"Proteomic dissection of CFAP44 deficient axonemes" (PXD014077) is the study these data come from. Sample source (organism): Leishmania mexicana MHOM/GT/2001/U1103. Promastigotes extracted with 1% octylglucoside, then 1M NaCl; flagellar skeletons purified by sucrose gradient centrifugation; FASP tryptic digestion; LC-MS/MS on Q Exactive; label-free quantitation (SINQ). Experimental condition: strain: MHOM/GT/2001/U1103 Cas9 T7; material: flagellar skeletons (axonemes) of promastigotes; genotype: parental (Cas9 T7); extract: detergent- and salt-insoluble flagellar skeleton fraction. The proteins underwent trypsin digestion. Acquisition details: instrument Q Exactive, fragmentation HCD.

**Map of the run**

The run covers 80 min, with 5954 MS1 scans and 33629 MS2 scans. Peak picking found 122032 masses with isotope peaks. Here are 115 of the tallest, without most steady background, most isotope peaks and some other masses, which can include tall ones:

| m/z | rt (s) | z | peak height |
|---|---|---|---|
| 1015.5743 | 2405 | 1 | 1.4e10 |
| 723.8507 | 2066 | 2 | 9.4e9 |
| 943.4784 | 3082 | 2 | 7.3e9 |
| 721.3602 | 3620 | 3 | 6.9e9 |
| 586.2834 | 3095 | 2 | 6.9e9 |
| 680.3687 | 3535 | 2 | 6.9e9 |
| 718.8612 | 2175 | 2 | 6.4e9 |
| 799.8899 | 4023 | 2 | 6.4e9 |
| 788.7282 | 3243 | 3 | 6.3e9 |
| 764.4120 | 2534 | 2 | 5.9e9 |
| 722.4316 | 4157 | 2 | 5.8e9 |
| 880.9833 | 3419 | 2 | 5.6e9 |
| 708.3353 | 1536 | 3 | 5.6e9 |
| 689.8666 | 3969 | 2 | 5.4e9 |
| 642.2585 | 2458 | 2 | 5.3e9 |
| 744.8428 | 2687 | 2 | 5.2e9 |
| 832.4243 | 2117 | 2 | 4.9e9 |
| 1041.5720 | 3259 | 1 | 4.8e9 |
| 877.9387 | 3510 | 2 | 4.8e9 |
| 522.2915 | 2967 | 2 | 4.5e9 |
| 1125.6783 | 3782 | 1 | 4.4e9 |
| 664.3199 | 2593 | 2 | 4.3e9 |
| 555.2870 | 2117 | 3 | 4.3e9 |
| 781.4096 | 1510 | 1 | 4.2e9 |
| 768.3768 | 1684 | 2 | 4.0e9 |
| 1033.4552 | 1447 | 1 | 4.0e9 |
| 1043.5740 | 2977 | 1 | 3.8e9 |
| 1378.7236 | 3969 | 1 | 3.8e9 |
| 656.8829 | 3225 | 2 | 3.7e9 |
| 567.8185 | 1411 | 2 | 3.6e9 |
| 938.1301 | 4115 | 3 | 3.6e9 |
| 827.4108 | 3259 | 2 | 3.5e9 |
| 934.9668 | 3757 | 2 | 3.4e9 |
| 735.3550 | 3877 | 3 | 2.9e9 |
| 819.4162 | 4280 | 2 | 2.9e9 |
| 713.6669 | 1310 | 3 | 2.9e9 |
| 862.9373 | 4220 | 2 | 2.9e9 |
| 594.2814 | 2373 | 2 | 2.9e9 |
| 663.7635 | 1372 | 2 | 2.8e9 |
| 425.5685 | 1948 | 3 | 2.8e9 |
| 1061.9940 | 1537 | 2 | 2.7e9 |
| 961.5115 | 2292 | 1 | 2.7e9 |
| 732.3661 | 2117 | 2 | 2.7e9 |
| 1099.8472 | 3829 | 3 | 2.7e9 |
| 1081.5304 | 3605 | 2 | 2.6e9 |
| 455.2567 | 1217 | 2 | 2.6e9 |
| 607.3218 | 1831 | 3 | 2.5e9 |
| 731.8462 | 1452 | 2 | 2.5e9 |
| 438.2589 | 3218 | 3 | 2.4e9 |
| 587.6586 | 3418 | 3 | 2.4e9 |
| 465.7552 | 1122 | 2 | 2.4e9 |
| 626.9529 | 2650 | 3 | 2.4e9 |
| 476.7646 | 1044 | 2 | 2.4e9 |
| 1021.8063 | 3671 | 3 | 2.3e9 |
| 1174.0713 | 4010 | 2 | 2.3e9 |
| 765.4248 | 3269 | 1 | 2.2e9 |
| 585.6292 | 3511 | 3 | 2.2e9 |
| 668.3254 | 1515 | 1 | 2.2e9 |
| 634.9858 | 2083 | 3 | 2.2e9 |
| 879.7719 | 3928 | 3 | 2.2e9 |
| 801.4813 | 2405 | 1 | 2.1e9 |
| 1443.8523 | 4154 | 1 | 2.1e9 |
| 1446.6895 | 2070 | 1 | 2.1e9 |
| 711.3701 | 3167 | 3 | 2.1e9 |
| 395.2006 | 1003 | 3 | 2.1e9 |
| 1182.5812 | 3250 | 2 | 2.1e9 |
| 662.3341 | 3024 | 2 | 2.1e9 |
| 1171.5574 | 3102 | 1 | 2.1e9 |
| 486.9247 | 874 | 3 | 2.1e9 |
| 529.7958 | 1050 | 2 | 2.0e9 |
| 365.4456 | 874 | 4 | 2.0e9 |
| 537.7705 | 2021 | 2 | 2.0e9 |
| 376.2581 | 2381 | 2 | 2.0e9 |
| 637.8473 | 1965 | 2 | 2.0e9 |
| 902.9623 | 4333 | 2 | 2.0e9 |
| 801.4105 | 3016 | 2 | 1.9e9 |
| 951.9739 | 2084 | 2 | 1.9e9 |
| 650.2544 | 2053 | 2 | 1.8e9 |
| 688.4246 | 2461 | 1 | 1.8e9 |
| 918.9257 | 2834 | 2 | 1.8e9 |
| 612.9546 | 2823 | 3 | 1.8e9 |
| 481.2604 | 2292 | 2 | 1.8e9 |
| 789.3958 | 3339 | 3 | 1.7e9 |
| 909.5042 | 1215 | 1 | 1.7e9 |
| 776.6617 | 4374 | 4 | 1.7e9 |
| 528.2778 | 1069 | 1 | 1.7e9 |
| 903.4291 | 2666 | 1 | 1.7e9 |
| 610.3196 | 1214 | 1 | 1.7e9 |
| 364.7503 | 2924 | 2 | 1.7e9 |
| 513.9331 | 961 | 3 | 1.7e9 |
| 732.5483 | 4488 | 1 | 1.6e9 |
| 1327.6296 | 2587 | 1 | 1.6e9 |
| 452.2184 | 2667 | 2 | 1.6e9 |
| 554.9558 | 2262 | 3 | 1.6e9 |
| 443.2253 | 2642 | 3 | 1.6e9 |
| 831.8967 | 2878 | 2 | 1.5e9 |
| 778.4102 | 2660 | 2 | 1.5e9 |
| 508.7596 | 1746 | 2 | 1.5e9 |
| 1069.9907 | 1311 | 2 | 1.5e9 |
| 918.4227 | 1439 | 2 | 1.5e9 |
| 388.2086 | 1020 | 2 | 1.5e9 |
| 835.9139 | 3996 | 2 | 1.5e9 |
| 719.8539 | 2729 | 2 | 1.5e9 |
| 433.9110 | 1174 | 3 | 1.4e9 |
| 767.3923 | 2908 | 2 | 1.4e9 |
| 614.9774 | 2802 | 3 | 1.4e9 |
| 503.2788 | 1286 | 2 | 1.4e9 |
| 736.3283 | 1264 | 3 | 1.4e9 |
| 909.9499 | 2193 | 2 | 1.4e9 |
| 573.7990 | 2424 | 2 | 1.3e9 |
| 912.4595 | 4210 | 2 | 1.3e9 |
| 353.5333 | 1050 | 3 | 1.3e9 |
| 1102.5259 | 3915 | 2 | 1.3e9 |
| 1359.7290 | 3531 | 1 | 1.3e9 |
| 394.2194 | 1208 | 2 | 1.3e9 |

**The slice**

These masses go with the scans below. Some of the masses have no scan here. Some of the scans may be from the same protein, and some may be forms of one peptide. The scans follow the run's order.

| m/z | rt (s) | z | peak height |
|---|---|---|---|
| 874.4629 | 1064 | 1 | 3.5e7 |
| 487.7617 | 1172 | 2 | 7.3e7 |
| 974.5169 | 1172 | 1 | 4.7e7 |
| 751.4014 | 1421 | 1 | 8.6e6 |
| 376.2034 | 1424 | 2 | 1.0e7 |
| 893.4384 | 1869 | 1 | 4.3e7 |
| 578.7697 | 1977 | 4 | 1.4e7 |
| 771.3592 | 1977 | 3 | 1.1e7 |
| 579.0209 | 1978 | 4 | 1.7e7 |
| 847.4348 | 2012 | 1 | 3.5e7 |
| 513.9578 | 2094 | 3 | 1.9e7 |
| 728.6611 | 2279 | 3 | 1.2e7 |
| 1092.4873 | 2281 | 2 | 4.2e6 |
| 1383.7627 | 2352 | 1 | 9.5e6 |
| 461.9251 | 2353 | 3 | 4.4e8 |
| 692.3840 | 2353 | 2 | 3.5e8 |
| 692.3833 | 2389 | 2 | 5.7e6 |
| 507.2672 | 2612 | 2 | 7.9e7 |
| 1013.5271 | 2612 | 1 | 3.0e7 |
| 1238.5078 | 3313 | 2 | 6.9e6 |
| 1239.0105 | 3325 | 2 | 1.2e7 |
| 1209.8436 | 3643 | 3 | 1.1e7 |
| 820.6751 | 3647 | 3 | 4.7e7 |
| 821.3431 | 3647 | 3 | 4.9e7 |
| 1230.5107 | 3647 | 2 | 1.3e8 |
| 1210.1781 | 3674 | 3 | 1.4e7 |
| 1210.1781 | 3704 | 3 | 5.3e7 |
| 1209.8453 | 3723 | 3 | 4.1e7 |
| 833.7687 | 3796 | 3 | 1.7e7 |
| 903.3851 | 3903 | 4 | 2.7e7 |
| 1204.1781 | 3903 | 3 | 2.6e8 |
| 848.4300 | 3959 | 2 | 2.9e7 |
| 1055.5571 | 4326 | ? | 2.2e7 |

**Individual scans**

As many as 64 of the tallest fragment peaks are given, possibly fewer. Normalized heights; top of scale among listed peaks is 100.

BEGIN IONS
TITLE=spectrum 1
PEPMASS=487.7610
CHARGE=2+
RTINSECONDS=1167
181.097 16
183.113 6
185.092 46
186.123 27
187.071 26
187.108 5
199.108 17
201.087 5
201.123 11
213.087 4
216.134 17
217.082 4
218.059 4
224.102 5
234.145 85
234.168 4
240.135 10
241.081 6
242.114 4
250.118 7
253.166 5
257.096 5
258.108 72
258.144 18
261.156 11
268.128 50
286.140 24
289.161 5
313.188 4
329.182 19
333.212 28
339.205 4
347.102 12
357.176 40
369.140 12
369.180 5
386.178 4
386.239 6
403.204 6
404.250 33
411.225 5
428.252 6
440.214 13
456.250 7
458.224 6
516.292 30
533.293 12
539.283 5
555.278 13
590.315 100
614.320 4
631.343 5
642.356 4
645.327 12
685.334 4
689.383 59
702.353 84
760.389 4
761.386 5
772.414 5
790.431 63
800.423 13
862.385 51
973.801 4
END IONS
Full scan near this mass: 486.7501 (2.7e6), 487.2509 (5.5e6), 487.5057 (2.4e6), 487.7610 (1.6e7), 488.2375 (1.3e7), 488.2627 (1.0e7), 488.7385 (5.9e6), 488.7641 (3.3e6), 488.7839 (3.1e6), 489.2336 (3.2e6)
Matches:
- SPTVGEAVSK, 0.99
From: I/6 autoantigen-like protein (LMXM_22_1460, E9AVX8)
Fragment assignments: int PT-H2O 181.097, int TV-H2O 183.113, b2 185.092, int GE 187.071, int VS 187.108, int PT 199.108, int EA 201.087, int TV 201.123, y2-H2O 216.134, y2 234.145, int GEA 258.108, a3 258.144, b3-H2O 268.128, b3 286.140, y3 333.212, int VGEA 357.176, y4-H2O 386.239, y4 404.250, y5 533.293, int PTVGEA 555.278, y6 590.315, y7 689.383, y8-H2O 772.414, y8 790.431
Probable co-eluting peptide: IC[+57.0215]GELNNR [z=2] - y2 289.161, y3 403.204, y4 516.292, y5 645.327, y6 702.353, y7 862.385

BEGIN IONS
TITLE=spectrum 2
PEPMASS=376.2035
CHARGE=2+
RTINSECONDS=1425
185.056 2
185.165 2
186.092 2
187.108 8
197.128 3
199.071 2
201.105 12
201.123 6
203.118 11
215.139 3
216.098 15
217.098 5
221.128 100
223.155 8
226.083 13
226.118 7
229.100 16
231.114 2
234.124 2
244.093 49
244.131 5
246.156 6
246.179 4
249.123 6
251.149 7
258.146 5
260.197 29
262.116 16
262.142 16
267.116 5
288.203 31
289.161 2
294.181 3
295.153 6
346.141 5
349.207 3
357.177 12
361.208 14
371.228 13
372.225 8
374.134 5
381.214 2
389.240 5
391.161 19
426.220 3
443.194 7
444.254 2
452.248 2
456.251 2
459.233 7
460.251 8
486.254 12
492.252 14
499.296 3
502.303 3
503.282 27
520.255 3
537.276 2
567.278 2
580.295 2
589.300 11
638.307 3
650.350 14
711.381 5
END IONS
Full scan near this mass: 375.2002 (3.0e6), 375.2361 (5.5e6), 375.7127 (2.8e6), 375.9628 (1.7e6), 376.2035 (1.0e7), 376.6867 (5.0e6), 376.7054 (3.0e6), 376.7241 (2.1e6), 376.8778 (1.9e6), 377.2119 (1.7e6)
Matches:
- LADASFK, 0.90
From: Zinc transporter (LMXM_28_1930, E9B012)
Fragment assignments: y2 294.181, y3 381.214, y4 452.248, y5 567.278, y6 638.307

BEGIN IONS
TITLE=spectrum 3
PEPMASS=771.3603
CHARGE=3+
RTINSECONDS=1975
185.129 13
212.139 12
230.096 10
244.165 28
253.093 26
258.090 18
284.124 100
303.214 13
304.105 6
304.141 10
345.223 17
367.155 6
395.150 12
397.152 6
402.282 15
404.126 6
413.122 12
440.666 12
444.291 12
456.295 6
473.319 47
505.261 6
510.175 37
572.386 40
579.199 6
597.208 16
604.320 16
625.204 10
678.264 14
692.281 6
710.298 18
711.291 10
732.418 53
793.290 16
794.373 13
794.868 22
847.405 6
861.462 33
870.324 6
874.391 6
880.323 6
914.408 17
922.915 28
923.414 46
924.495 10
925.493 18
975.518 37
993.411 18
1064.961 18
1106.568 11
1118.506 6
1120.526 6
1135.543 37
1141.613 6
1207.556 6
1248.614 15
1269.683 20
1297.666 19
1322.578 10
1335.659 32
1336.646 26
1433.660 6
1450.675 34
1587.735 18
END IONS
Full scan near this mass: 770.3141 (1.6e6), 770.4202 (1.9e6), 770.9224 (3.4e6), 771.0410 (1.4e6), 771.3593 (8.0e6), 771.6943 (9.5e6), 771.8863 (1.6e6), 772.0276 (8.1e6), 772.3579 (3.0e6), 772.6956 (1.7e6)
Matches:
- ALPADPC[+57.0215]HDSLC[+57.0215]NEC[+57.0215]VAVRK, 0.99
From: Zinc transporter (LMXM_28_1930, E9B012)
Fragment assignments: b2 185.129, int PC[+57.0215]-CO 230.096, int HD 253.093, int PC[+57.0215] 258.090, int PAD 284.124, y2 303.214, int PC[+57.0215]H 395.150, y3 402.282, int C[+57.0215]NE 404.126, int C[+57.0215]HD 413.122, y4-NH3 456.295, y4 473.319, int DPC[+57.0215]H 510.175, y5 572.386, int PC[+57.0215]HDS 597.208, int PADPC[+57.0215]H 678.264, int PC[+57.0215]HDSL 710.298, y6 732.418, y13++ 794.373, y13++ 13C 794.868, y7 861.462, y14++ 874.391, y15-NH3++ 914.408, y15++ 922.915, y15++ 13C 923.414, y9-NH3 1118.506, y9 1135.543, y10 1248.614, y11 1335.659, y12-NH3 1433.660, y12 1450.675, y13 1587.735

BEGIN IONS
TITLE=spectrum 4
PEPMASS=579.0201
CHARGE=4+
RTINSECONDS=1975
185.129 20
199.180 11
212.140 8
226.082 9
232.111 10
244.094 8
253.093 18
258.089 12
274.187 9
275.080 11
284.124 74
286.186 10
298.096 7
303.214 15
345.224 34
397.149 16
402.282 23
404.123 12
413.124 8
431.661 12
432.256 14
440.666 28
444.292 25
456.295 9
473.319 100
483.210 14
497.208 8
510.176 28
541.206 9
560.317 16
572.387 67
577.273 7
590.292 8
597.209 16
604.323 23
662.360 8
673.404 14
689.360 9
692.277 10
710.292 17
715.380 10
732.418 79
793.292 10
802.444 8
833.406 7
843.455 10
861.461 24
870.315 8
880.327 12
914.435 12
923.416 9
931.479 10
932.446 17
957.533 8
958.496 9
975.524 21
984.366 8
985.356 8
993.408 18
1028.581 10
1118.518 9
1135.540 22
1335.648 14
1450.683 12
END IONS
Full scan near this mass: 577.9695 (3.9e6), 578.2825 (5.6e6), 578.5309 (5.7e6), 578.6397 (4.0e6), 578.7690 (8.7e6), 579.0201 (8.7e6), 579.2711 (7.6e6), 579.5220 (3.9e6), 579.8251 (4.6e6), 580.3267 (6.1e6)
Matches:
- ALPADPC[+57.0215]HDSLC[+57.0215]NEC[+57.0215]VAVRK at M+1, 0.99
From: Zinc transporter (LMXM_28_1930, E9B012)
Fragment assignments: b2 185.129, int PAD 284.124, y2-NH3 286.186, y2 303.214, y3 402.282, int C[+57.0215]NE 404.123, int C[+57.0215]HD 413.124, y4-NH3 456.295, y4 473.319, int DPC[+57.0215]H 510.176, int PADPC[+57.0215] 541.206, y5 572.387, int PC[+57.0215]HDS 597.209, int PC[+57.0215]HDSL 710.292, y6 732.418, y7-H2O 843.455, y7 861.461, y9-NH3 1118.518, y9 1135.540, y11 1335.648, y12 1450.683

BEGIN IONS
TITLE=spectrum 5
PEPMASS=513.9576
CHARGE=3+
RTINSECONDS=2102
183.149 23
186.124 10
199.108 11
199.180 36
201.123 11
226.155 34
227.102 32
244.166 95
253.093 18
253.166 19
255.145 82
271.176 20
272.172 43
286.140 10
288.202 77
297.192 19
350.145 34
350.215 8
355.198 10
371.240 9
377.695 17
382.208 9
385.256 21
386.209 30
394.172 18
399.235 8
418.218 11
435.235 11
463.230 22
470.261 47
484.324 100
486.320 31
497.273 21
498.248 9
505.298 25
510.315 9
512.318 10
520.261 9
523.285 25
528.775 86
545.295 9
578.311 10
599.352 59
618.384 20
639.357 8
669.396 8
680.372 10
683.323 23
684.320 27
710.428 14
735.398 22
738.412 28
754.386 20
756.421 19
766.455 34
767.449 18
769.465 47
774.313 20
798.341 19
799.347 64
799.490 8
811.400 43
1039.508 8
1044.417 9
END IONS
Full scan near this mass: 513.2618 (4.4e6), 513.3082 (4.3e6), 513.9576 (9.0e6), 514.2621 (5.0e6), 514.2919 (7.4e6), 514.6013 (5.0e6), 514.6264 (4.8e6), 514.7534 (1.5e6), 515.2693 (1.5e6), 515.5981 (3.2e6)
Matches:
- RITREDGIDVLPR, 0.99
From: I/6 autoantigen-like protein (LMXM_22_1460, E9AVX8)
Fragment assignments: b3++ 186.124, b2-NH3 253.166, y2-NH3 255.145, y2 272.172, int DGI 286.140, b3 371.240, b6-NH3++ 377.695, y3 385.256, b6++ 386.209, y4 484.324, b4-NH3 510.315, b9-NH3++ 520.261, b9++ 528.775, b10++ 578.311, y5 599.352, b5-NH3 639.357, b6-NH3 754.386, b7-NH3 811.400, b9-NH3 1039.508

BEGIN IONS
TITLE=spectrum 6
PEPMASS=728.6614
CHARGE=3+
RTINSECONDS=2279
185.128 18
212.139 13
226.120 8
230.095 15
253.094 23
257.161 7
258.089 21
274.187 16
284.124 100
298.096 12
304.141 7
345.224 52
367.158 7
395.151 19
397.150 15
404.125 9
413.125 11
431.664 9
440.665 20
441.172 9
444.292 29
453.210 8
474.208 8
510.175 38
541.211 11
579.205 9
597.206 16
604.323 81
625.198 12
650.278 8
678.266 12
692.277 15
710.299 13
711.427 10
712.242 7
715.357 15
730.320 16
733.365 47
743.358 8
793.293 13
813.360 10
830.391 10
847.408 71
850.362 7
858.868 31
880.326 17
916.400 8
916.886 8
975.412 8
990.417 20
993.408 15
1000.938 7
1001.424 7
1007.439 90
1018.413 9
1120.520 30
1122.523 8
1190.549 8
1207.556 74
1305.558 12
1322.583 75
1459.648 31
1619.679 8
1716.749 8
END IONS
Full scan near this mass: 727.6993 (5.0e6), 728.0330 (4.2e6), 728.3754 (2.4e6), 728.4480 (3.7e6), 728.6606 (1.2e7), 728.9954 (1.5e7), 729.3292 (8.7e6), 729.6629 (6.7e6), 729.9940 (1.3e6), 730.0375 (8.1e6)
Relative to scan 3, this peptide measures about 128.10 Da lighter. Recurring here: that scan's b2. Moved by the same mass: scan 3's y3 to 274.187 (y2 here), y4 to 345.224 (y3 here), y5 to 444.292 (y4 here), y6 to 604.323 (y5 here), y7 to 733.365 (y6 here).
Matches:
- ALPADPC[+57.0215]HDSLC[+57.0215]NEC[+57.0215]VAVR, 0.99
From: Zinc transporter (LMXM_28_1930, E9B012)
Fragment assignments: b2 185.128, int PC[+57.0215]-CO 230.095, int HD 253.094, y2-NH3 257.161, int PC[+57.0215] 258.089, y2 274.187, int PAD 284.124, int C[+57.0215]H 298.096, y3 345.224, int PC[+57.0215]H 395.151, int C[+57.0215]NE 404.125, int C[+57.0215]HD 413.125, y4 444.292, int HDSL 453.210, int DPC[+57.0215]H 510.175, int PADPC[+57.0215] 541.211, int PC[+57.0215]HDS 597.206, y5 604.323, int PADPC[+57.0215]H 678.266, y6-H2O 715.357, y12++ 730.320, y6 733.365, y7 847.408, y14++ 858.868, y8-NH3 990.417, y8 1007.439, y9 1120.520, y10 1207.556, y11-NH3 1305.558, y11 1322.583, y12 1459.648, y13 1619.679

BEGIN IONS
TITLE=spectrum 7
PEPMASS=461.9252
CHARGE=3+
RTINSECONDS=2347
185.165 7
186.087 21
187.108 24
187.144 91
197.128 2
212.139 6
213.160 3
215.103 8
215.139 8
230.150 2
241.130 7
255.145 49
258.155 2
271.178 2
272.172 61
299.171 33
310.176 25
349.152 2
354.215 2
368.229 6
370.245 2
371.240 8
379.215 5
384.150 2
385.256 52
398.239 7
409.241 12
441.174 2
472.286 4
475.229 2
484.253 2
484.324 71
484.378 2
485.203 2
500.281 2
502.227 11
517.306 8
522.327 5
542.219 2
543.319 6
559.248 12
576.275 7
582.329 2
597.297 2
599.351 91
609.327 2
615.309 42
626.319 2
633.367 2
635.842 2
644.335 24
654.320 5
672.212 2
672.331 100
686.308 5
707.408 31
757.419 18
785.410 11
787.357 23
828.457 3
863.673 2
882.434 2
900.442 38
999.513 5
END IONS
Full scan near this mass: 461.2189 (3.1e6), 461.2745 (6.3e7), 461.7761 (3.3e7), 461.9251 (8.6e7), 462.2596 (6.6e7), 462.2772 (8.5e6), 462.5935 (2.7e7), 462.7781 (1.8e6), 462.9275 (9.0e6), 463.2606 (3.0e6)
Against scan 5, this peptide measures about 156.10 Da lighter. Recurring here: scan 5's y2, y3, y4 and y5. Moved by the same mass: scan 5's b3 to 215.139 (b2 here).
Matches:
- ITREDGIDVLPR, 0.99
From: I/6 autoantigen-like protein (LMXM_22_1460, E9AVX8)
Fragment assignments: int VL-CO 185.165, int DV-CO 187.108, a2 187.144, b2-H2O 197.128, int VL 213.160, int DV 215.103, b2 215.139, y2-NH3 255.145, int TR 258.155, y2 272.172, b3-NH3 354.215, y3-NH3 368.229, b3 371.240, y3 385.256, a4 472.286, y4 484.324, b4 500.281, int TRED 502.227, y5-NH3 582.329, b5-H2O 597.297, y5 599.351, b5 615.309, y11++ 635.842, a6 644.335, b6-H2O 654.320, b6 672.331, a7 757.419, b7 785.410, b8-H2O 882.434, b8 900.442, b9 999.513

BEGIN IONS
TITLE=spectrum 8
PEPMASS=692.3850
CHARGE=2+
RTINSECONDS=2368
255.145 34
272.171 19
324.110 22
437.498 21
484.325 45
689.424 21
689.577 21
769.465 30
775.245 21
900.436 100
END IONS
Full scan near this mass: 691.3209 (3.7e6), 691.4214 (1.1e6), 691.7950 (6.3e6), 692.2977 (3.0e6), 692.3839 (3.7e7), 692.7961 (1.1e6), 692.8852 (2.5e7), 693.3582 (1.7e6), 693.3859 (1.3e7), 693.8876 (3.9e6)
Same neutral mass as scan 7, at another charge and at about the same time. The peaks in common include that scan's b8, y2 and y4.
Matches:
- ITREDGIDVLPR, 0.90
From: I/6 autoantigen-like protein (LMXM_22_1460, E9AVX8)
Fragment assignments: y2-NH3 255.145, y2 272.171, y4 484.325, y7 769.465, b8 900.436

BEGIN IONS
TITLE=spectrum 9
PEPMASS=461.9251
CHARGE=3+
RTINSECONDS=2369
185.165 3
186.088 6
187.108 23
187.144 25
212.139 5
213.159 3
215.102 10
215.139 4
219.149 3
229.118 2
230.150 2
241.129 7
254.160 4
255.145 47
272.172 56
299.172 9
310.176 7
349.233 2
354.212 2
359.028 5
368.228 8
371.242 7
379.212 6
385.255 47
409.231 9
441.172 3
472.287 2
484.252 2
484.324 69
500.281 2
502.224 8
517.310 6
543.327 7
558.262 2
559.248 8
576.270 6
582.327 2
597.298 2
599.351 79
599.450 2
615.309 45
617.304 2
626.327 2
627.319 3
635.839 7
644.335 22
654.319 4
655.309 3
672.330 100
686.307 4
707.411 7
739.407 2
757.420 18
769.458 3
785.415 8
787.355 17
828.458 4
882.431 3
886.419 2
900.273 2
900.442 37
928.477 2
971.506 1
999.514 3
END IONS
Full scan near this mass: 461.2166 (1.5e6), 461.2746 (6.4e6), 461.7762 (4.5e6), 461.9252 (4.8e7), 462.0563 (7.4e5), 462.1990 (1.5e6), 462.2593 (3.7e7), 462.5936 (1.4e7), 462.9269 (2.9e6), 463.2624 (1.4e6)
Same precursor as scan 7 and at about the same time. Shared peaks include that scan's b7, b8, b9, y2, y3, y4, y5 and y11++.
Matches:
- ITREDGIDVLPR, 0.99
From: I/6 autoantigen-like protein (LMXM_22_1460, E9AVX8)
Fragment assignments: int VL-CO 185.165, int DV-CO 187.108, a2 187.144, int VL 213.159, int DV 215.102, b2 215.139, int ID 229.118, y2-H2O 254.160, y2-NH3 255.145, y2 272.172, b3-NH3 354.212, y3-NH3 368.228, b3 371.242, y3 385.255, a4 472.287, y4 484.324, b4 500.281, int TRED 502.224, y5-NH3 582.327, b5-H2O 597.298, y5 599.351, b5 615.309, y11++ 635.839, a6 644.335, b6-H2O 654.319, b6-NH3 655.309, b6 672.330, a7 757.420, y7 769.458, b7 785.415, b8-H2O 882.431, b8 900.442, b9 999.514

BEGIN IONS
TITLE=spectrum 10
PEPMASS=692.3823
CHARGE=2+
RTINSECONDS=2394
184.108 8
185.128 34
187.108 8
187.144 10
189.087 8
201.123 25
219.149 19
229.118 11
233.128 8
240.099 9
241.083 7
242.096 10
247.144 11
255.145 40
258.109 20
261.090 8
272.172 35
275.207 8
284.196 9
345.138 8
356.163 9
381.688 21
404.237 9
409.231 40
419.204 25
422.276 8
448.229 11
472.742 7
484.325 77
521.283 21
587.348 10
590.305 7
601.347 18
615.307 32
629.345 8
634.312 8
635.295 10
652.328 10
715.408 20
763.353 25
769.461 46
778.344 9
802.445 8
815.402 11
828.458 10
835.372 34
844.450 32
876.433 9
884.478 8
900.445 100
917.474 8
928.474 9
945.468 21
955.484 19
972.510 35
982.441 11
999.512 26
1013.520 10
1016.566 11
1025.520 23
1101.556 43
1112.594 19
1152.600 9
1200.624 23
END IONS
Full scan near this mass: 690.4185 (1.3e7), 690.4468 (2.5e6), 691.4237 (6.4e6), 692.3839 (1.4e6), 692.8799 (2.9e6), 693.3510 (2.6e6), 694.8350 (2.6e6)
The same neutral mass as scan 9, at another charge and at about the same time. Shared peaks include that scan's b5, b8, b9, y2, y4 and y7.
Matches:
- ITREDGIDVLPR, 0.99
From: I/6 autoantigen-like protein (LMXM_22_1460, E9AVX8)
Fragment assignments: a2 187.144, y2-NH3 255.145, y2 272.172, y4 484.325, b5 615.307, y7 769.461, y8 884.478, b8 900.445, b9 999.512, y9 1013.520, b10 1112.594, y10-NH3 1152.600

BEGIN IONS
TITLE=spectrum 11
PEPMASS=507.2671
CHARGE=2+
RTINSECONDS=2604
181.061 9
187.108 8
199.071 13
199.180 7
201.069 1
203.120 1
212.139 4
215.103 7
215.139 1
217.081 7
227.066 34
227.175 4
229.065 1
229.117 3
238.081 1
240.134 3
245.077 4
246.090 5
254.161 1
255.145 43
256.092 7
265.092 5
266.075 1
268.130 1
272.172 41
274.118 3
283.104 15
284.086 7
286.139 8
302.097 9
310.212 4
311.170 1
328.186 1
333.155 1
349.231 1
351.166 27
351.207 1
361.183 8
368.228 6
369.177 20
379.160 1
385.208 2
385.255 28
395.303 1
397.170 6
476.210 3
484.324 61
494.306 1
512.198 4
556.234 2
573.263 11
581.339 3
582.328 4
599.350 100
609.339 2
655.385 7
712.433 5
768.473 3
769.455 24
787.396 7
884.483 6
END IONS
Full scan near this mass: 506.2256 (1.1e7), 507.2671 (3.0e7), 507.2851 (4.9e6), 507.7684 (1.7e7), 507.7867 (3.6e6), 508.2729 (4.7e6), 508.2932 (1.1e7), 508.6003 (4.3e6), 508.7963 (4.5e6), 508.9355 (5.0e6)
Compared with scan 10, this peptide measures about 370.23 Da lighter. Recurring here: scan 10's y2, y4, y7 and y8. Shifted by that mass: that scan's b5 to 245.077 (b2 here).
Matches:
- EDGIDVLPR, 0.99
From: I/6 autoantigen-like protein (LMXM_22_1460, E9AVX8)
Fragment assignments: int DV-CO 187.108, int DV 215.103, a2 217.081, b2-H2O 227.066, int ID 229.117, b2 245.077, y2-H2O 254.161, y2-NH3 255.145, y2 272.172, b3-H2O 284.086, int DGI 286.139, b3 302.097, int VLP 310.212, int IDV 328.186, y3-NH3 368.228, int GIDV 385.208, y3 385.255, b4-H2O 397.170, y4 484.324, b5-H2O 512.198, y5-H2O 581.339, y5-NH3 582.328, y5 599.350, y6 712.433, y7 769.455, y8 884.483

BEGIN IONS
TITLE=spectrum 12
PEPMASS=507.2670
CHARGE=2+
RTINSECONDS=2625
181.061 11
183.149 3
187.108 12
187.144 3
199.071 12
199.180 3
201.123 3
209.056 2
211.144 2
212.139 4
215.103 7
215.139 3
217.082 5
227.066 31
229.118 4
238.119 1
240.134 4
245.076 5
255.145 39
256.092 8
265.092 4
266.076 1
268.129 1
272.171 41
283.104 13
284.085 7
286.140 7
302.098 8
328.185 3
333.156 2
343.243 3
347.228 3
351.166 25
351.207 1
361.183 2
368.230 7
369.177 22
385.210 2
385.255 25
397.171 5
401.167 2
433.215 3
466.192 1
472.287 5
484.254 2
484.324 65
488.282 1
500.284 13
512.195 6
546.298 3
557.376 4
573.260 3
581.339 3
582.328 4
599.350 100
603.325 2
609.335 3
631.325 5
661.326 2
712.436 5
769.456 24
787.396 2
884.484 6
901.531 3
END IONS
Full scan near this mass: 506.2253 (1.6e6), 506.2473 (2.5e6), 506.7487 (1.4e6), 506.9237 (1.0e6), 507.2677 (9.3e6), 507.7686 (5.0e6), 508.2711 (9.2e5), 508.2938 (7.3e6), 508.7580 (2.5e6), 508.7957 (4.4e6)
Same precursor as scan 11 and at about the same time. Shared peaks include scan 11's b3, y2, y3, y4, y5, y6, y7 and y8.
Matches:
- EDGIDVLPR, 0.99
From: I/6 autoantigen-like protein (LMXM_22_1460, E9AVX8)
Fragment assignments: int LP-CO 183.149, int DV-CO 187.108, int ID-CO 201.123, int LP 211.144, int DV 215.103, a2 217.082, b2-H2O 227.066, int ID 229.118, b2 245.076, y2-NH3 255.145, y2 272.171, b3-H2O 284.085, int DGI 286.140, b3 302.098, int IDV 328.185, y3-NH3 368.230, int GIDV 385.210, y3 385.255, b4-H2O 397.171, int DGID 401.167, y4 484.324, b5-H2O 512.195, y5-H2O 581.339, y5-NH3 582.328, y5 599.350, y6 712.436, y7 769.456, y8 884.484

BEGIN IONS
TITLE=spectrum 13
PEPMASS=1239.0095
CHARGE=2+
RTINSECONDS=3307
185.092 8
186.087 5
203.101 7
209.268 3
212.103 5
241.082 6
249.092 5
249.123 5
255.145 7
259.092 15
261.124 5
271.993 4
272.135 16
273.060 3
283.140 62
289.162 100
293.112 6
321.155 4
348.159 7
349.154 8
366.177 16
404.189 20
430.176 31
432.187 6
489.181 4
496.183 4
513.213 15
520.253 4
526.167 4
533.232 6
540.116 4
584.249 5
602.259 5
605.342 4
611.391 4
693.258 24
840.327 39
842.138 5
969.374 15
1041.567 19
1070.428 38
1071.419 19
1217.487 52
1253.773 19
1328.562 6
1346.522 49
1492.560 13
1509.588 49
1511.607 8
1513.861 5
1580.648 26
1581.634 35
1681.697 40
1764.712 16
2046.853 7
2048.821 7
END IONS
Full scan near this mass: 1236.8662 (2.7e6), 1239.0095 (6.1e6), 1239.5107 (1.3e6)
Matches:
- TTYPGQM[+15.9949]TAYEFTEFC[+57.0215]EDNR at M+1, 0.98
From: I/6 autoantigen-like protein (LMXM_22_1460, E9AVX8)
Fragment assignments: b2-H2O 185.092, int GQ 186.087, b2 203.101, int M[+15.9949]T 249.092, int FT 249.123, int YP 261.124, y2-NH3 272.135, int PGQ 283.140, y2 289.162, int YE 293.112, b3-H2O 348.159, y3 404.189, int PGQM[+15.9949] 430.176, y4 533.232, int PGQM[+15.9949]TA 602.259, y5 693.258, y6 840.327, y7 969.374, y8 1070.428, y9 1217.487, y10 1346.522, y11-NH3 1492.560, y11 1509.588, y12 1580.648, y13 1681.697, y14-CH4SO 1764.712, y17-CH4SO 2046.853

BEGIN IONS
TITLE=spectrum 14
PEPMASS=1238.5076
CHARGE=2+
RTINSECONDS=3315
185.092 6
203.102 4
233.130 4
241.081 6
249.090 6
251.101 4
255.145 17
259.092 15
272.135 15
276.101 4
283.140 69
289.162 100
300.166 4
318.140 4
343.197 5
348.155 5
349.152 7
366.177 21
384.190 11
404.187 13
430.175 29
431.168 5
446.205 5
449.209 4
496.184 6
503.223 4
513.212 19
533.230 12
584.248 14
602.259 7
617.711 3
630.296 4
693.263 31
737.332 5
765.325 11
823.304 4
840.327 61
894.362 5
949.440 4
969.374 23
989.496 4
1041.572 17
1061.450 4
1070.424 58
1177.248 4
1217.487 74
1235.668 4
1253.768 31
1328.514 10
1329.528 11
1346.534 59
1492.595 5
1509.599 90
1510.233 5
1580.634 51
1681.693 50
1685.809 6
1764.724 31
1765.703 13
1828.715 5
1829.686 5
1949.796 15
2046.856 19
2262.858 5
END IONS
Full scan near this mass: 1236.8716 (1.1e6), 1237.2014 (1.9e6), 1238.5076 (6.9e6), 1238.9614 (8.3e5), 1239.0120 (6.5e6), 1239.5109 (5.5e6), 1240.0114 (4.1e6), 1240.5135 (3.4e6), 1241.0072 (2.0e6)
Matches:
- TTYPGQM[+15.9949]TAYEFTEFC[+57.0215]EDNR, 0.99
From: I/6 autoantigen-like protein (LMXM_22_1460, E9AVX8)
Fragment assignments: b2-H2O 185.092, b2 203.102, int M[+15.9949]T 249.090, y2-NH3 272.135, int QM[+15.9949] 276.101, int PGQ 283.140, y2 289.162, b3-H2O 348.155, y3 404.187, int PGQM[+15.9949] 430.175, int YPGQ 446.205, y4 533.230, int PGQM[+15.9949]TA 602.259, b6-H2O 630.296, y5 693.263, y6-NH3 823.304, y6 840.327, y7 969.374, y8 1070.424, y9 1217.487, y10-H2O 1328.514, y10-H2O 13C 1329.528, y10 1346.534, y11 1509.599, y12 1580.634, y13 1681.693, y14-CH4SO 1764.724, y14 1828.715, y16-CH4SO 1949.796, y17-CH4SO 2046.856

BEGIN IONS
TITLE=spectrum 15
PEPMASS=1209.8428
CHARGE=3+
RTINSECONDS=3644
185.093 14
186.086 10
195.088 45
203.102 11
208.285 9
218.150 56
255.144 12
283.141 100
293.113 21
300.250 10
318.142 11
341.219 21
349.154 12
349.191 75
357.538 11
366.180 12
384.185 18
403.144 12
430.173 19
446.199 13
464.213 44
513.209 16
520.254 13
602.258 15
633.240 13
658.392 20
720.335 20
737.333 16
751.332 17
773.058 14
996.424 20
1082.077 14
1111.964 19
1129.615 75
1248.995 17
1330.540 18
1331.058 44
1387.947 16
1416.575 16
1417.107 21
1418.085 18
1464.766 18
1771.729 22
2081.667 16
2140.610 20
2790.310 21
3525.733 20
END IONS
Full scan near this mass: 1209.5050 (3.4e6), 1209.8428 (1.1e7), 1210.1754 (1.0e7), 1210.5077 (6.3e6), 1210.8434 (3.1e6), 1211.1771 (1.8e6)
Matches:
- TTYPGQM[+15.9949]TAYEFTEFC[+57.0215]EDNRSSLMSAEDMAK at M+1, 0.85
From: I/6 autoantigen-like protein (LMXM_22_1460, E9AVX8)
Fragment assignments: b2-H2O 185.093, b2 203.102, y2 218.150, int PGQ 283.141, int YPG 318.142, y3 349.191, int SAED 403.144, int PGQM[+15.9949] 430.173, y4-H2O 446.199, y4 464.213, int PGQM[+15.9949]TA 602.258, y13++ 720.335, y7 751.332, y21++ 1248.995, y22++ 1330.540, y24++ 1416.575

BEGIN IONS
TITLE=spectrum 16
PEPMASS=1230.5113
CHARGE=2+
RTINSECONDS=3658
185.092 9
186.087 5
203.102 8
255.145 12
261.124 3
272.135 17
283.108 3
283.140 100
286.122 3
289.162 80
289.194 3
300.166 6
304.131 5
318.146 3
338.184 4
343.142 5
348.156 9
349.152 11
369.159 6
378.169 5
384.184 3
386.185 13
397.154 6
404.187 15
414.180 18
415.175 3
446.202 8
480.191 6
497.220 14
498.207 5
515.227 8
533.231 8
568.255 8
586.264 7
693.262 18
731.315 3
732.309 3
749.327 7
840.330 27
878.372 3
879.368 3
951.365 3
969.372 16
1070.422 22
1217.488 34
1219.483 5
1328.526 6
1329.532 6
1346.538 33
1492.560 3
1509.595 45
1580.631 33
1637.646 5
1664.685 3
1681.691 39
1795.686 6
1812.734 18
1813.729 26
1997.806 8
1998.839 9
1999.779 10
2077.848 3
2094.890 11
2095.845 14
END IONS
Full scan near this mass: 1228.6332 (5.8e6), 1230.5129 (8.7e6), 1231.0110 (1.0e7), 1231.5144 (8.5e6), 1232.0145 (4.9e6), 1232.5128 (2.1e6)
Relative to scan 14, the neutral mass is about 15.99 Da lighter. The peaks in common include scan 14's y6, y7, y8, y9, y10, y11, y12 and y13. Moved by the same mass: scan 14's y14 to 1812.734.
Matches:
- TTYPGQMTAYEFTEFC[+57.0215]EDNR, 0.99
From: I/6 autoantigen-like protein (LMXM_22_1460, E9AVX8)
Fragment assignments: b2-H2O 185.092, int GQ 186.087, b2 203.102, int YP 261.124, y2-NH3 272.135, int PGQ 283.140, int MTA-H2O 286.122, y2 289.162, int MTA 304.131, int YPG 318.146, b3-H2O 348.156, int EFT 378.169, y3 404.187, int PGQM 414.180, int YPGQ 446.202, int PGQMT 515.227, y4 533.231, int PGQMTA 586.264, y5 693.262, y6 840.330, y7-H2O 951.365, y7 969.372, y8 1070.422, y9 1217.488, y10-H2O 1328.526, y10-H2O 13C 1329.532, y10 1346.538, y11-NH3 1492.560, y11 1509.595, y12 1580.631, y13 1681.691, y14-NH3 1795.686, y14 1812.734, y14 13C 1813.729, y16 1997.806

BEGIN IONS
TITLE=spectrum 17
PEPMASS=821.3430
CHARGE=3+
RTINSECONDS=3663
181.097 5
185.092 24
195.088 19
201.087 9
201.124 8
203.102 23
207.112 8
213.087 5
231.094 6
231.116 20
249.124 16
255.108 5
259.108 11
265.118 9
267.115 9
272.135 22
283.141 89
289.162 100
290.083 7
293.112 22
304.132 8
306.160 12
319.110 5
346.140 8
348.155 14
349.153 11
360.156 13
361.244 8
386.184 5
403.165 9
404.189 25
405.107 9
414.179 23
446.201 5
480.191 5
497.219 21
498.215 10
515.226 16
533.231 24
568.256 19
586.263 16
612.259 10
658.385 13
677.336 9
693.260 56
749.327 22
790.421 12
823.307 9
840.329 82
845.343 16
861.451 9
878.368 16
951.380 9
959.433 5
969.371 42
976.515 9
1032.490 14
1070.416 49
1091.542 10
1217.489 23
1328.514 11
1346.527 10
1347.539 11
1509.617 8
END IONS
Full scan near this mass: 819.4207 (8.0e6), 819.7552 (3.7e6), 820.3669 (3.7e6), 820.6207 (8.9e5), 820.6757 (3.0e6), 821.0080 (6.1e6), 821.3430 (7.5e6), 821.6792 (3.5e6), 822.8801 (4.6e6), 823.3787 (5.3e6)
Matches:
- TTYPGQMTAYEFTEFC[+57.0215]EDNR at M+2, 0.95
From: I/6 autoantigen-like protein (LMXM_22_1460, E9AVX8)
Fragment assignments: b2-H2O 185.092, b2 203.102, int FT 249.124, int TY 265.118, y4++ 267.115, y2-NH3 272.135, int PGQ 283.141, y2 289.162, int YE 293.112, int MTA 304.132, b3-H2O 348.155, y3 404.189, int C[+57.0215]ED 405.107, int PGQM 414.179, int YPGQ 446.201, int PGQMT 515.226, y4 533.231, int PGQMTA 586.263, y5 693.260, y6-NH3 823.307, y6 840.329, y7 969.371, y8 1070.416, y9 1217.489, y10-H2O 1328.514, y10 1346.527, y10 13C 1347.539

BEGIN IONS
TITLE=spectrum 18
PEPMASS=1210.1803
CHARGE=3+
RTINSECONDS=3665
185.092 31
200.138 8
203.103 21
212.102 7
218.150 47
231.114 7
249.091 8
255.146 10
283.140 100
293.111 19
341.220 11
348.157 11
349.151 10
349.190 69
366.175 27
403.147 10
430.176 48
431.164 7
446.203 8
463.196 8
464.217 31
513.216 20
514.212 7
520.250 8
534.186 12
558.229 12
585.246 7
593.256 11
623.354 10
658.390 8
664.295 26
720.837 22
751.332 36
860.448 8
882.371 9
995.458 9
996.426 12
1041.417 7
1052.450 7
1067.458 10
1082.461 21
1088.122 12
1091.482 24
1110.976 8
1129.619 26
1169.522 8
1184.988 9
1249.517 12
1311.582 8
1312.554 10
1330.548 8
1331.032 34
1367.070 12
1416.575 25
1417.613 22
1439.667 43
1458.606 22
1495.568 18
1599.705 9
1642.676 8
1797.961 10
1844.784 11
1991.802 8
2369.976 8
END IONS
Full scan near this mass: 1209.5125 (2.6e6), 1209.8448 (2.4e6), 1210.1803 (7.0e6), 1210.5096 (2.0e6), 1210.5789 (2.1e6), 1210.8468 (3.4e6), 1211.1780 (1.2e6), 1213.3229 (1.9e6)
Matches:
- TTYPGQM[+15.9949]TAYEFTEFC[+57.0215]EDNRSSLMSAEDMAK at M+2, 0.85
- TTYPGQM[+15.9949]TAYEFTEFC[+57.0215]EDN[+0.9840]RSSLMSAEDMAK at M+1, 0.15
A deamidated peptide is hard to tell from a heavier isotope of the unmodified one.
From: I/6 autoantigen-like protein (LMXM_22_1460, E9AVX8)
Fragment assignments (best match): b2-H2O 185.092, y2-H2O 200.138, b2 203.103, y2 218.150, int PGQ 283.140, b3-H2O 348.157, y3 349.190, int SAED 403.147, int PGQM[+15.9949] 430.176, y4-H2O 446.203, y4 464.217, b5 520.250, y5 593.256, y6 664.295, y7 751.332, y8 882.371, y9 995.458, y19++ 1110.976, y11 1169.522, y22++ 1330.548, y24++ 1416.575, y13 1439.667

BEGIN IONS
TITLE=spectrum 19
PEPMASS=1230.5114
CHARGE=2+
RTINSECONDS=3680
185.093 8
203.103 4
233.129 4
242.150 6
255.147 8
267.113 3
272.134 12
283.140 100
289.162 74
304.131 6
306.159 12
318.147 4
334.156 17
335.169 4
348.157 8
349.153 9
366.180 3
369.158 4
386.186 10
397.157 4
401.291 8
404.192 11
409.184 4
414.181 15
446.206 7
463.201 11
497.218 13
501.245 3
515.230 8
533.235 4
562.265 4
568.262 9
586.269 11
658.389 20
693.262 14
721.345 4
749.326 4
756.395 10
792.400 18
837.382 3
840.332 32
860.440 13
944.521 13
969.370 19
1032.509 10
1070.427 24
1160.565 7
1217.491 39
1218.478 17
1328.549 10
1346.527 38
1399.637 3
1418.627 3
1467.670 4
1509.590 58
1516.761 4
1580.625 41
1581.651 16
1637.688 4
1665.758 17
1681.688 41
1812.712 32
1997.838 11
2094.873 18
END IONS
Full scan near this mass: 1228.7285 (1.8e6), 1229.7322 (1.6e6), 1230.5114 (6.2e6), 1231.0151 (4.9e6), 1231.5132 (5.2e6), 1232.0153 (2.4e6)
Same precursor as scan 16 and at about the same time. Recurring here: that scan's y8, y9, y10, y11, y12, y13, y14 and y16.
Matches:
- TTYPGQMTAYEFTEFC[+57.0215]EDNR, 0.99
From: I/6 autoantigen-like protein (LMXM_22_1460, E9AVX8)
Fragment assignments: b2-H2O 185.093, b2 203.103, y2-NH3 272.134, int PGQ 283.140, y2 289.162, int MTA 304.131, int YPG 318.147, b3-H2O 348.157, y3-H2O 386.186, y3 404.192, int PGQM 414.181, int YPGQ 446.206, y4-H2O 515.230, y4 533.235, int PGQMTA 586.269, y5 693.262, y6 840.332, y7 969.370, y8 1070.427, y9 1217.491, y10 1346.527, y11 1509.590, y12 1580.625, y13 1681.688, y14 1812.712, y16 1997.838, y17 2094.873

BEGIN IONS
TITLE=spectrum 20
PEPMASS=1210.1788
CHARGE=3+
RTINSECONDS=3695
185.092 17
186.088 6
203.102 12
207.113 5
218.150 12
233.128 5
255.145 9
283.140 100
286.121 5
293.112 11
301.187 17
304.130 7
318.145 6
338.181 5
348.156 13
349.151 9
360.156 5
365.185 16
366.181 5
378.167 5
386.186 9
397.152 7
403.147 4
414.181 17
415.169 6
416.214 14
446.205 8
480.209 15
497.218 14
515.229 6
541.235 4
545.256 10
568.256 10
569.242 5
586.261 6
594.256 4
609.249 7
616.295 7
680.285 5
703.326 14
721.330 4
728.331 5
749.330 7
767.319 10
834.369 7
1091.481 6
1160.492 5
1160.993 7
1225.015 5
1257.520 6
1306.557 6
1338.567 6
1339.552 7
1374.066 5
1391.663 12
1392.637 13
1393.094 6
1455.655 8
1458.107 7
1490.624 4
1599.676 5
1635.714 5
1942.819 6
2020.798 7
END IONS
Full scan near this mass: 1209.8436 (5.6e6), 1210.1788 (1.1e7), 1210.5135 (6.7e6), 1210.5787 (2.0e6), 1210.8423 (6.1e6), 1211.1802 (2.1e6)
Matches:
- TTYPGQMTAYEFTEFC[+57.0215]EDNRSSLMSAEDM[+15.9949]AK at M+2, 0.90
From: I/6 autoantigen-like protein (LMXM_22_1460, E9AVX8)
Fragment assignments: b2-H2O 185.092, b2 203.102, y2 218.150, int PGQ 283.140, int MTA-H2O 286.121, y3-CH4SO 301.187, int MTA 304.130, int YPG 318.145, b3-H2O 348.156, int EFT-H2O 360.156, y3 365.185, int EFT 378.167, int SAED 403.147, int PGQM 414.181, y4-CH4SO 416.214, int YPGQ 446.205, y4 480.209, y9-H2O++ 497.218, int PGQMT 515.229, y10-NH3++ 541.235, y5-CH4SO 545.256, int PGQMTA 586.261, y5 609.249, y6-CH4SO 616.295, y6 680.285, y7-CH4SO 703.326, y13++ 728.331, y7 767.319, y8-CH4SO 834.369, y23++ 1374.066, y13-CH4SO 1391.663, y13 1455.655, y17-CH4SO 1942.819

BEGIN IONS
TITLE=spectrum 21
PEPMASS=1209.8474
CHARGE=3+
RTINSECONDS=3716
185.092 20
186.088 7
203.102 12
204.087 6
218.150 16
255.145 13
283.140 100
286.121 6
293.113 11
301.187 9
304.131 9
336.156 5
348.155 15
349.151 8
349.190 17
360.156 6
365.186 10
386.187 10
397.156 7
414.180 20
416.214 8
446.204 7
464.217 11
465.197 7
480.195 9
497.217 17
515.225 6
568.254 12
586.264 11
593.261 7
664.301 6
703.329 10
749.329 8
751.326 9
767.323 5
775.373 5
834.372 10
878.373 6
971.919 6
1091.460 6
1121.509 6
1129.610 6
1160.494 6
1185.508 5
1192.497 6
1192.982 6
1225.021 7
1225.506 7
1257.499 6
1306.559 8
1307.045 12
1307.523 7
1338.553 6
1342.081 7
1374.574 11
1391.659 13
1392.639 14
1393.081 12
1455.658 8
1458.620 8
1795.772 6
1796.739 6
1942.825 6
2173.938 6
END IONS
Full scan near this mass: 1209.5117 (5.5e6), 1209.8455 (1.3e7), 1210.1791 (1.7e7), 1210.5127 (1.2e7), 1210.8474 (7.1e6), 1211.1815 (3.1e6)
Matches:
- TTYPGQMTAYEFTEFC[+57.0215]EDNRSSLM[+15.9949]SAEDMAK at M+1, 0.90
From: I/6 autoantigen-like protein (LMXM_22_1460, E9AVX8)
Fragment assignments: b2-H2O 185.092, b2 203.102, y2 218.150, int PGQ 283.140, int MTA-H2O 286.121, int MTA 304.131, int TAY 336.156, b3-H2O 348.155, y3 349.190, int PGQM 414.180, y4-H2O 446.204, y4 464.217, int TAYE 465.197, int EDNR 515.225, int PGQMTA 586.264, y5 593.261, y6 664.301, y7 751.326, y8-CH4SO 834.372, y11-CH4SO 1121.509, y20-CH4SO++ 1160.494, y11 1185.508, y20++ 1192.497, y22++ 1338.553, y13-CH4SO 1391.659, y13 1455.658, y17-CH4SO 1942.825

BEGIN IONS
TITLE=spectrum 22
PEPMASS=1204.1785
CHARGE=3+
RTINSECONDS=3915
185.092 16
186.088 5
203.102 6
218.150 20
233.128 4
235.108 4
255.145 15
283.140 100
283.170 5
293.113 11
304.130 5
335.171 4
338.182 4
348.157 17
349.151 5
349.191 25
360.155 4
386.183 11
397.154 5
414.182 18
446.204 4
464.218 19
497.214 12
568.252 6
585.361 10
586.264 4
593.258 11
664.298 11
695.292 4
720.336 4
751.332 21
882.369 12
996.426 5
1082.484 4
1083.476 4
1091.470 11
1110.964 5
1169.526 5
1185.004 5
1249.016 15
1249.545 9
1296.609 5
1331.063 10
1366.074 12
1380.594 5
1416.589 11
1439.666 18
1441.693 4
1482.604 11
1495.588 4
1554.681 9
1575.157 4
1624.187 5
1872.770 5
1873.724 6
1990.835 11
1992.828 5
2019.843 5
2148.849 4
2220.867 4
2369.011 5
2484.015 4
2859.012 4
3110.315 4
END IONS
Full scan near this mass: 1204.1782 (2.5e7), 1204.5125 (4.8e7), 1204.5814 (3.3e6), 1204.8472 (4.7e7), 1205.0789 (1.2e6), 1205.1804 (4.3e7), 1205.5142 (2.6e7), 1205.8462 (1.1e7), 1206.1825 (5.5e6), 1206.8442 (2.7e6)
Compared with scan 19, this peptide measures about 1150.51 Da heavier. Shared peaks include that scan's b2. Moved by the same mass: that scan's y2 to 1439.666 (y13 here), y3 to 1554.681 (y14 here), y6 to 1990.835 (y17 here).
Matches:
- TTYPGQMTAYEFTEFC[+57.0215]EDNRSSLMSAEDMAK, 0.99
From: I/6 autoantigen-like protein (LMXM_22_1460, E9AVX8)
Fragment assignments: b2-H2O 185.092, int GQ 186.088, b2 203.102, y2 218.150, int AY 235.108, int PGQ 283.140, int YE 293.113, int MTA 304.130, b3-H2O 348.157, y3 349.191, int PGQM 414.182, y4-H2O 446.204, y4 464.218, int PGQMTA 586.264, y5 593.258, y6 664.298, y13++ 720.336, y7 751.332, y8 882.369, y10 1082.484, y19++ 1110.964, y11 1169.526, y21++ 1249.016, y23++ 1366.074, y24++ 1416.589, y13 1439.666, y14 1554.681, y17 1990.835

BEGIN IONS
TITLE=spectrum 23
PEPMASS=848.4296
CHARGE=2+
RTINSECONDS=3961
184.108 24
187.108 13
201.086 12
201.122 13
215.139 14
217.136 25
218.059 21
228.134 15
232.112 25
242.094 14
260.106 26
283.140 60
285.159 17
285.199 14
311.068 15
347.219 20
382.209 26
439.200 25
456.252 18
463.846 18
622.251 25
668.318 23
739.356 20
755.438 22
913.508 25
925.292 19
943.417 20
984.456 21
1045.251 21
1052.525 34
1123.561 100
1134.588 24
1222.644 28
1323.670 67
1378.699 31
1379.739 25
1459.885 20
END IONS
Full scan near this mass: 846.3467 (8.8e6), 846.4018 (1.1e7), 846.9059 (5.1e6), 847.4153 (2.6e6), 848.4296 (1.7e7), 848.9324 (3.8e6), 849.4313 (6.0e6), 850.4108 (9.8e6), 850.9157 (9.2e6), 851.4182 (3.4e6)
Matches:
- QMITVAALEAGYC[+57.0215]LR, 0.99
From: I/6 autoantigen-like protein (LMXM_22_1460, E9AVX8)
Fragment assignments: a2 232.112, b2-H2O 242.094, b2 260.106, y5 668.318, y6 739.356, y9 1052.525, y10 1123.561, y11 1222.644, y12 1323.670

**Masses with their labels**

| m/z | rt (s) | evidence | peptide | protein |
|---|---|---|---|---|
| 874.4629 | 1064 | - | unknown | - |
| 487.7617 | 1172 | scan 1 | SPTVGEAVSK | I/6 autoantigen-like protein (E9AVX8) |
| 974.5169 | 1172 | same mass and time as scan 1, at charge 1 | SPTVGEAVSK | I/6 autoantigen-like protein (E9AVX8) |
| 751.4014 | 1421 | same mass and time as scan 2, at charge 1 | LADASFK | Zinc transporter (E9B012) |
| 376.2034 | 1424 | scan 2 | LADASFK | Zinc transporter (E9B012) |
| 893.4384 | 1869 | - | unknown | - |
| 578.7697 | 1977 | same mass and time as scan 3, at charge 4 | ALPADPC[+57.0215]HDSLC[+57.0215]NEC[+57.0215]VAVRK | Zinc transporter (E9B012) |
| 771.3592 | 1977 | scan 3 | ALPADPC[+57.0215]HDSLC[+57.0215]NEC[+57.0215]VAVRK | Zinc transporter (E9B012) |
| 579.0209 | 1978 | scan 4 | ALPADPC[+57.0215]HDSLC[+57.0215]NEC[+57.0215]VAVRK at M+1 | Zinc transporter (E9B012) |
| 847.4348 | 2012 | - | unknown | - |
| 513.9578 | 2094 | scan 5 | RITREDGIDVLPR | I/6 autoantigen-like protein (E9AVX8) |
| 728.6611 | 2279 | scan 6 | ALPADPC[+57.0215]HDSLC[+57.0215]NEC[+57.0215]VAVR | Zinc transporter (E9B012) |
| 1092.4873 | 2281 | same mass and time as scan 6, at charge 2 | ALPADPC[+57.0215]HDSLC[+57.0215]NEC[+57.0215]VAVR | Zinc transporter (E9B012) |
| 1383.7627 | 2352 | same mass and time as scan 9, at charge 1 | ITREDGIDVLPR | I/6 autoantigen-like protein (E9AVX8) |
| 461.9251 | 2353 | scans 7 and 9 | ITREDGIDVLPR | I/6 autoantigen-like protein (E9AVX8) |
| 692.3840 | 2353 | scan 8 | ITREDGIDVLPR | I/6 autoantigen-like protein (E9AVX8) |
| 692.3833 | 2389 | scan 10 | ITREDGIDVLPR | I/6 autoantigen-like protein (E9AVX8) |
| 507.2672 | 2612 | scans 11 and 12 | EDGIDVLPR | I/6 autoantigen-like protein (E9AVX8) |
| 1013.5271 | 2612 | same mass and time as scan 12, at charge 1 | EDGIDVLPR | I/6 autoantigen-like protein (E9AVX8) |
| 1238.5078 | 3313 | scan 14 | TTYPGQM[+15.9949]TAYEFTEFC[+57.0215]EDNR | I/6 autoantigen-like protein (E9AVX8) |
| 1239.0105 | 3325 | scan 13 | TTYPGQM[+15.9949]TAYEFTEFC[+57.0215]EDNR at M+1 | I/6 autoantigen-like protein (E9AVX8) |
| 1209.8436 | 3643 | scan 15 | TTYPGQM[+15.9949]TAYEFTEFC[+57.0215]EDNRSSLMSAEDMAK at M+1 | I/6 autoantigen-like protein (E9AVX8) |
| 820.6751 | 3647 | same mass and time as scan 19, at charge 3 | TTYPGQMTAYEFTEFC[+57.0215]EDNR | I/6 autoantigen-like protein (E9AVX8) |
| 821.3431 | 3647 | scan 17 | TTYPGQMTAYEFTEFC[+57.0215]EDNR at M+2 | I/6 autoantigen-like protein (E9AVX8) |
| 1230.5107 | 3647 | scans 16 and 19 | TTYPGQMTAYEFTEFC[+57.0215]EDNR | I/6 autoantigen-like protein (E9AVX8) |
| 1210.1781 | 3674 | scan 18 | TTYPGQM[+15.9949]TAYEFTEFC[+57.0215]EDNRSSLMSAEDMAK at M+2 | I/6 autoantigen-like protein (E9AVX8) |
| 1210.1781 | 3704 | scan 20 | TTYPGQMTAYEFTEFC[+57.0215]EDNRSSLMSAEDM[+15.9949]AK at M+2 | I/6 autoantigen-like protein (E9AVX8) |
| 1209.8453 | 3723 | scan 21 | TTYPGQMTAYEFTEFC[+57.0215]EDNRSSLM[+15.9949]SAEDMAK at M+1 | I/6 autoantigen-like protein (E9AVX8) |
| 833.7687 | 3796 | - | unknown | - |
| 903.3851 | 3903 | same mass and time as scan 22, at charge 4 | TTYPGQMTAYEFTEFC[+57.0215]EDNRSSLMSAEDMAK | I/6 autoantigen-like protein (E9AVX8) |
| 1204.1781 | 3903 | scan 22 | TTYPGQMTAYEFTEFC[+57.0215]EDNRSSLMSAEDMAK | I/6 autoantigen-like protein (E9AVX8) |
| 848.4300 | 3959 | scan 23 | QMITVAALEAGYC[+57.0215]LR | I/6 autoantigen-like protein (E9AVX8) |
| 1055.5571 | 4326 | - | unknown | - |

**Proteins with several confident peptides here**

- Scans 1, 5, 7, 8, 9, 10, 11, 12, 13, 14, 15, 16, 17, 18, 19, 20, 21, 22 and 23: 7 peptides of I/6 autoantigen-like protein (LMXM_22_1460, E9AVX8). These scans cover residues 13-81 of its 204 residues.
- Scans 2, 3, 4 and 6: 3 peptides of Zinc transporter (LMXM_28_1930, E9B012). These scans cover residues 214-233 and 339-345 of its 450 residues.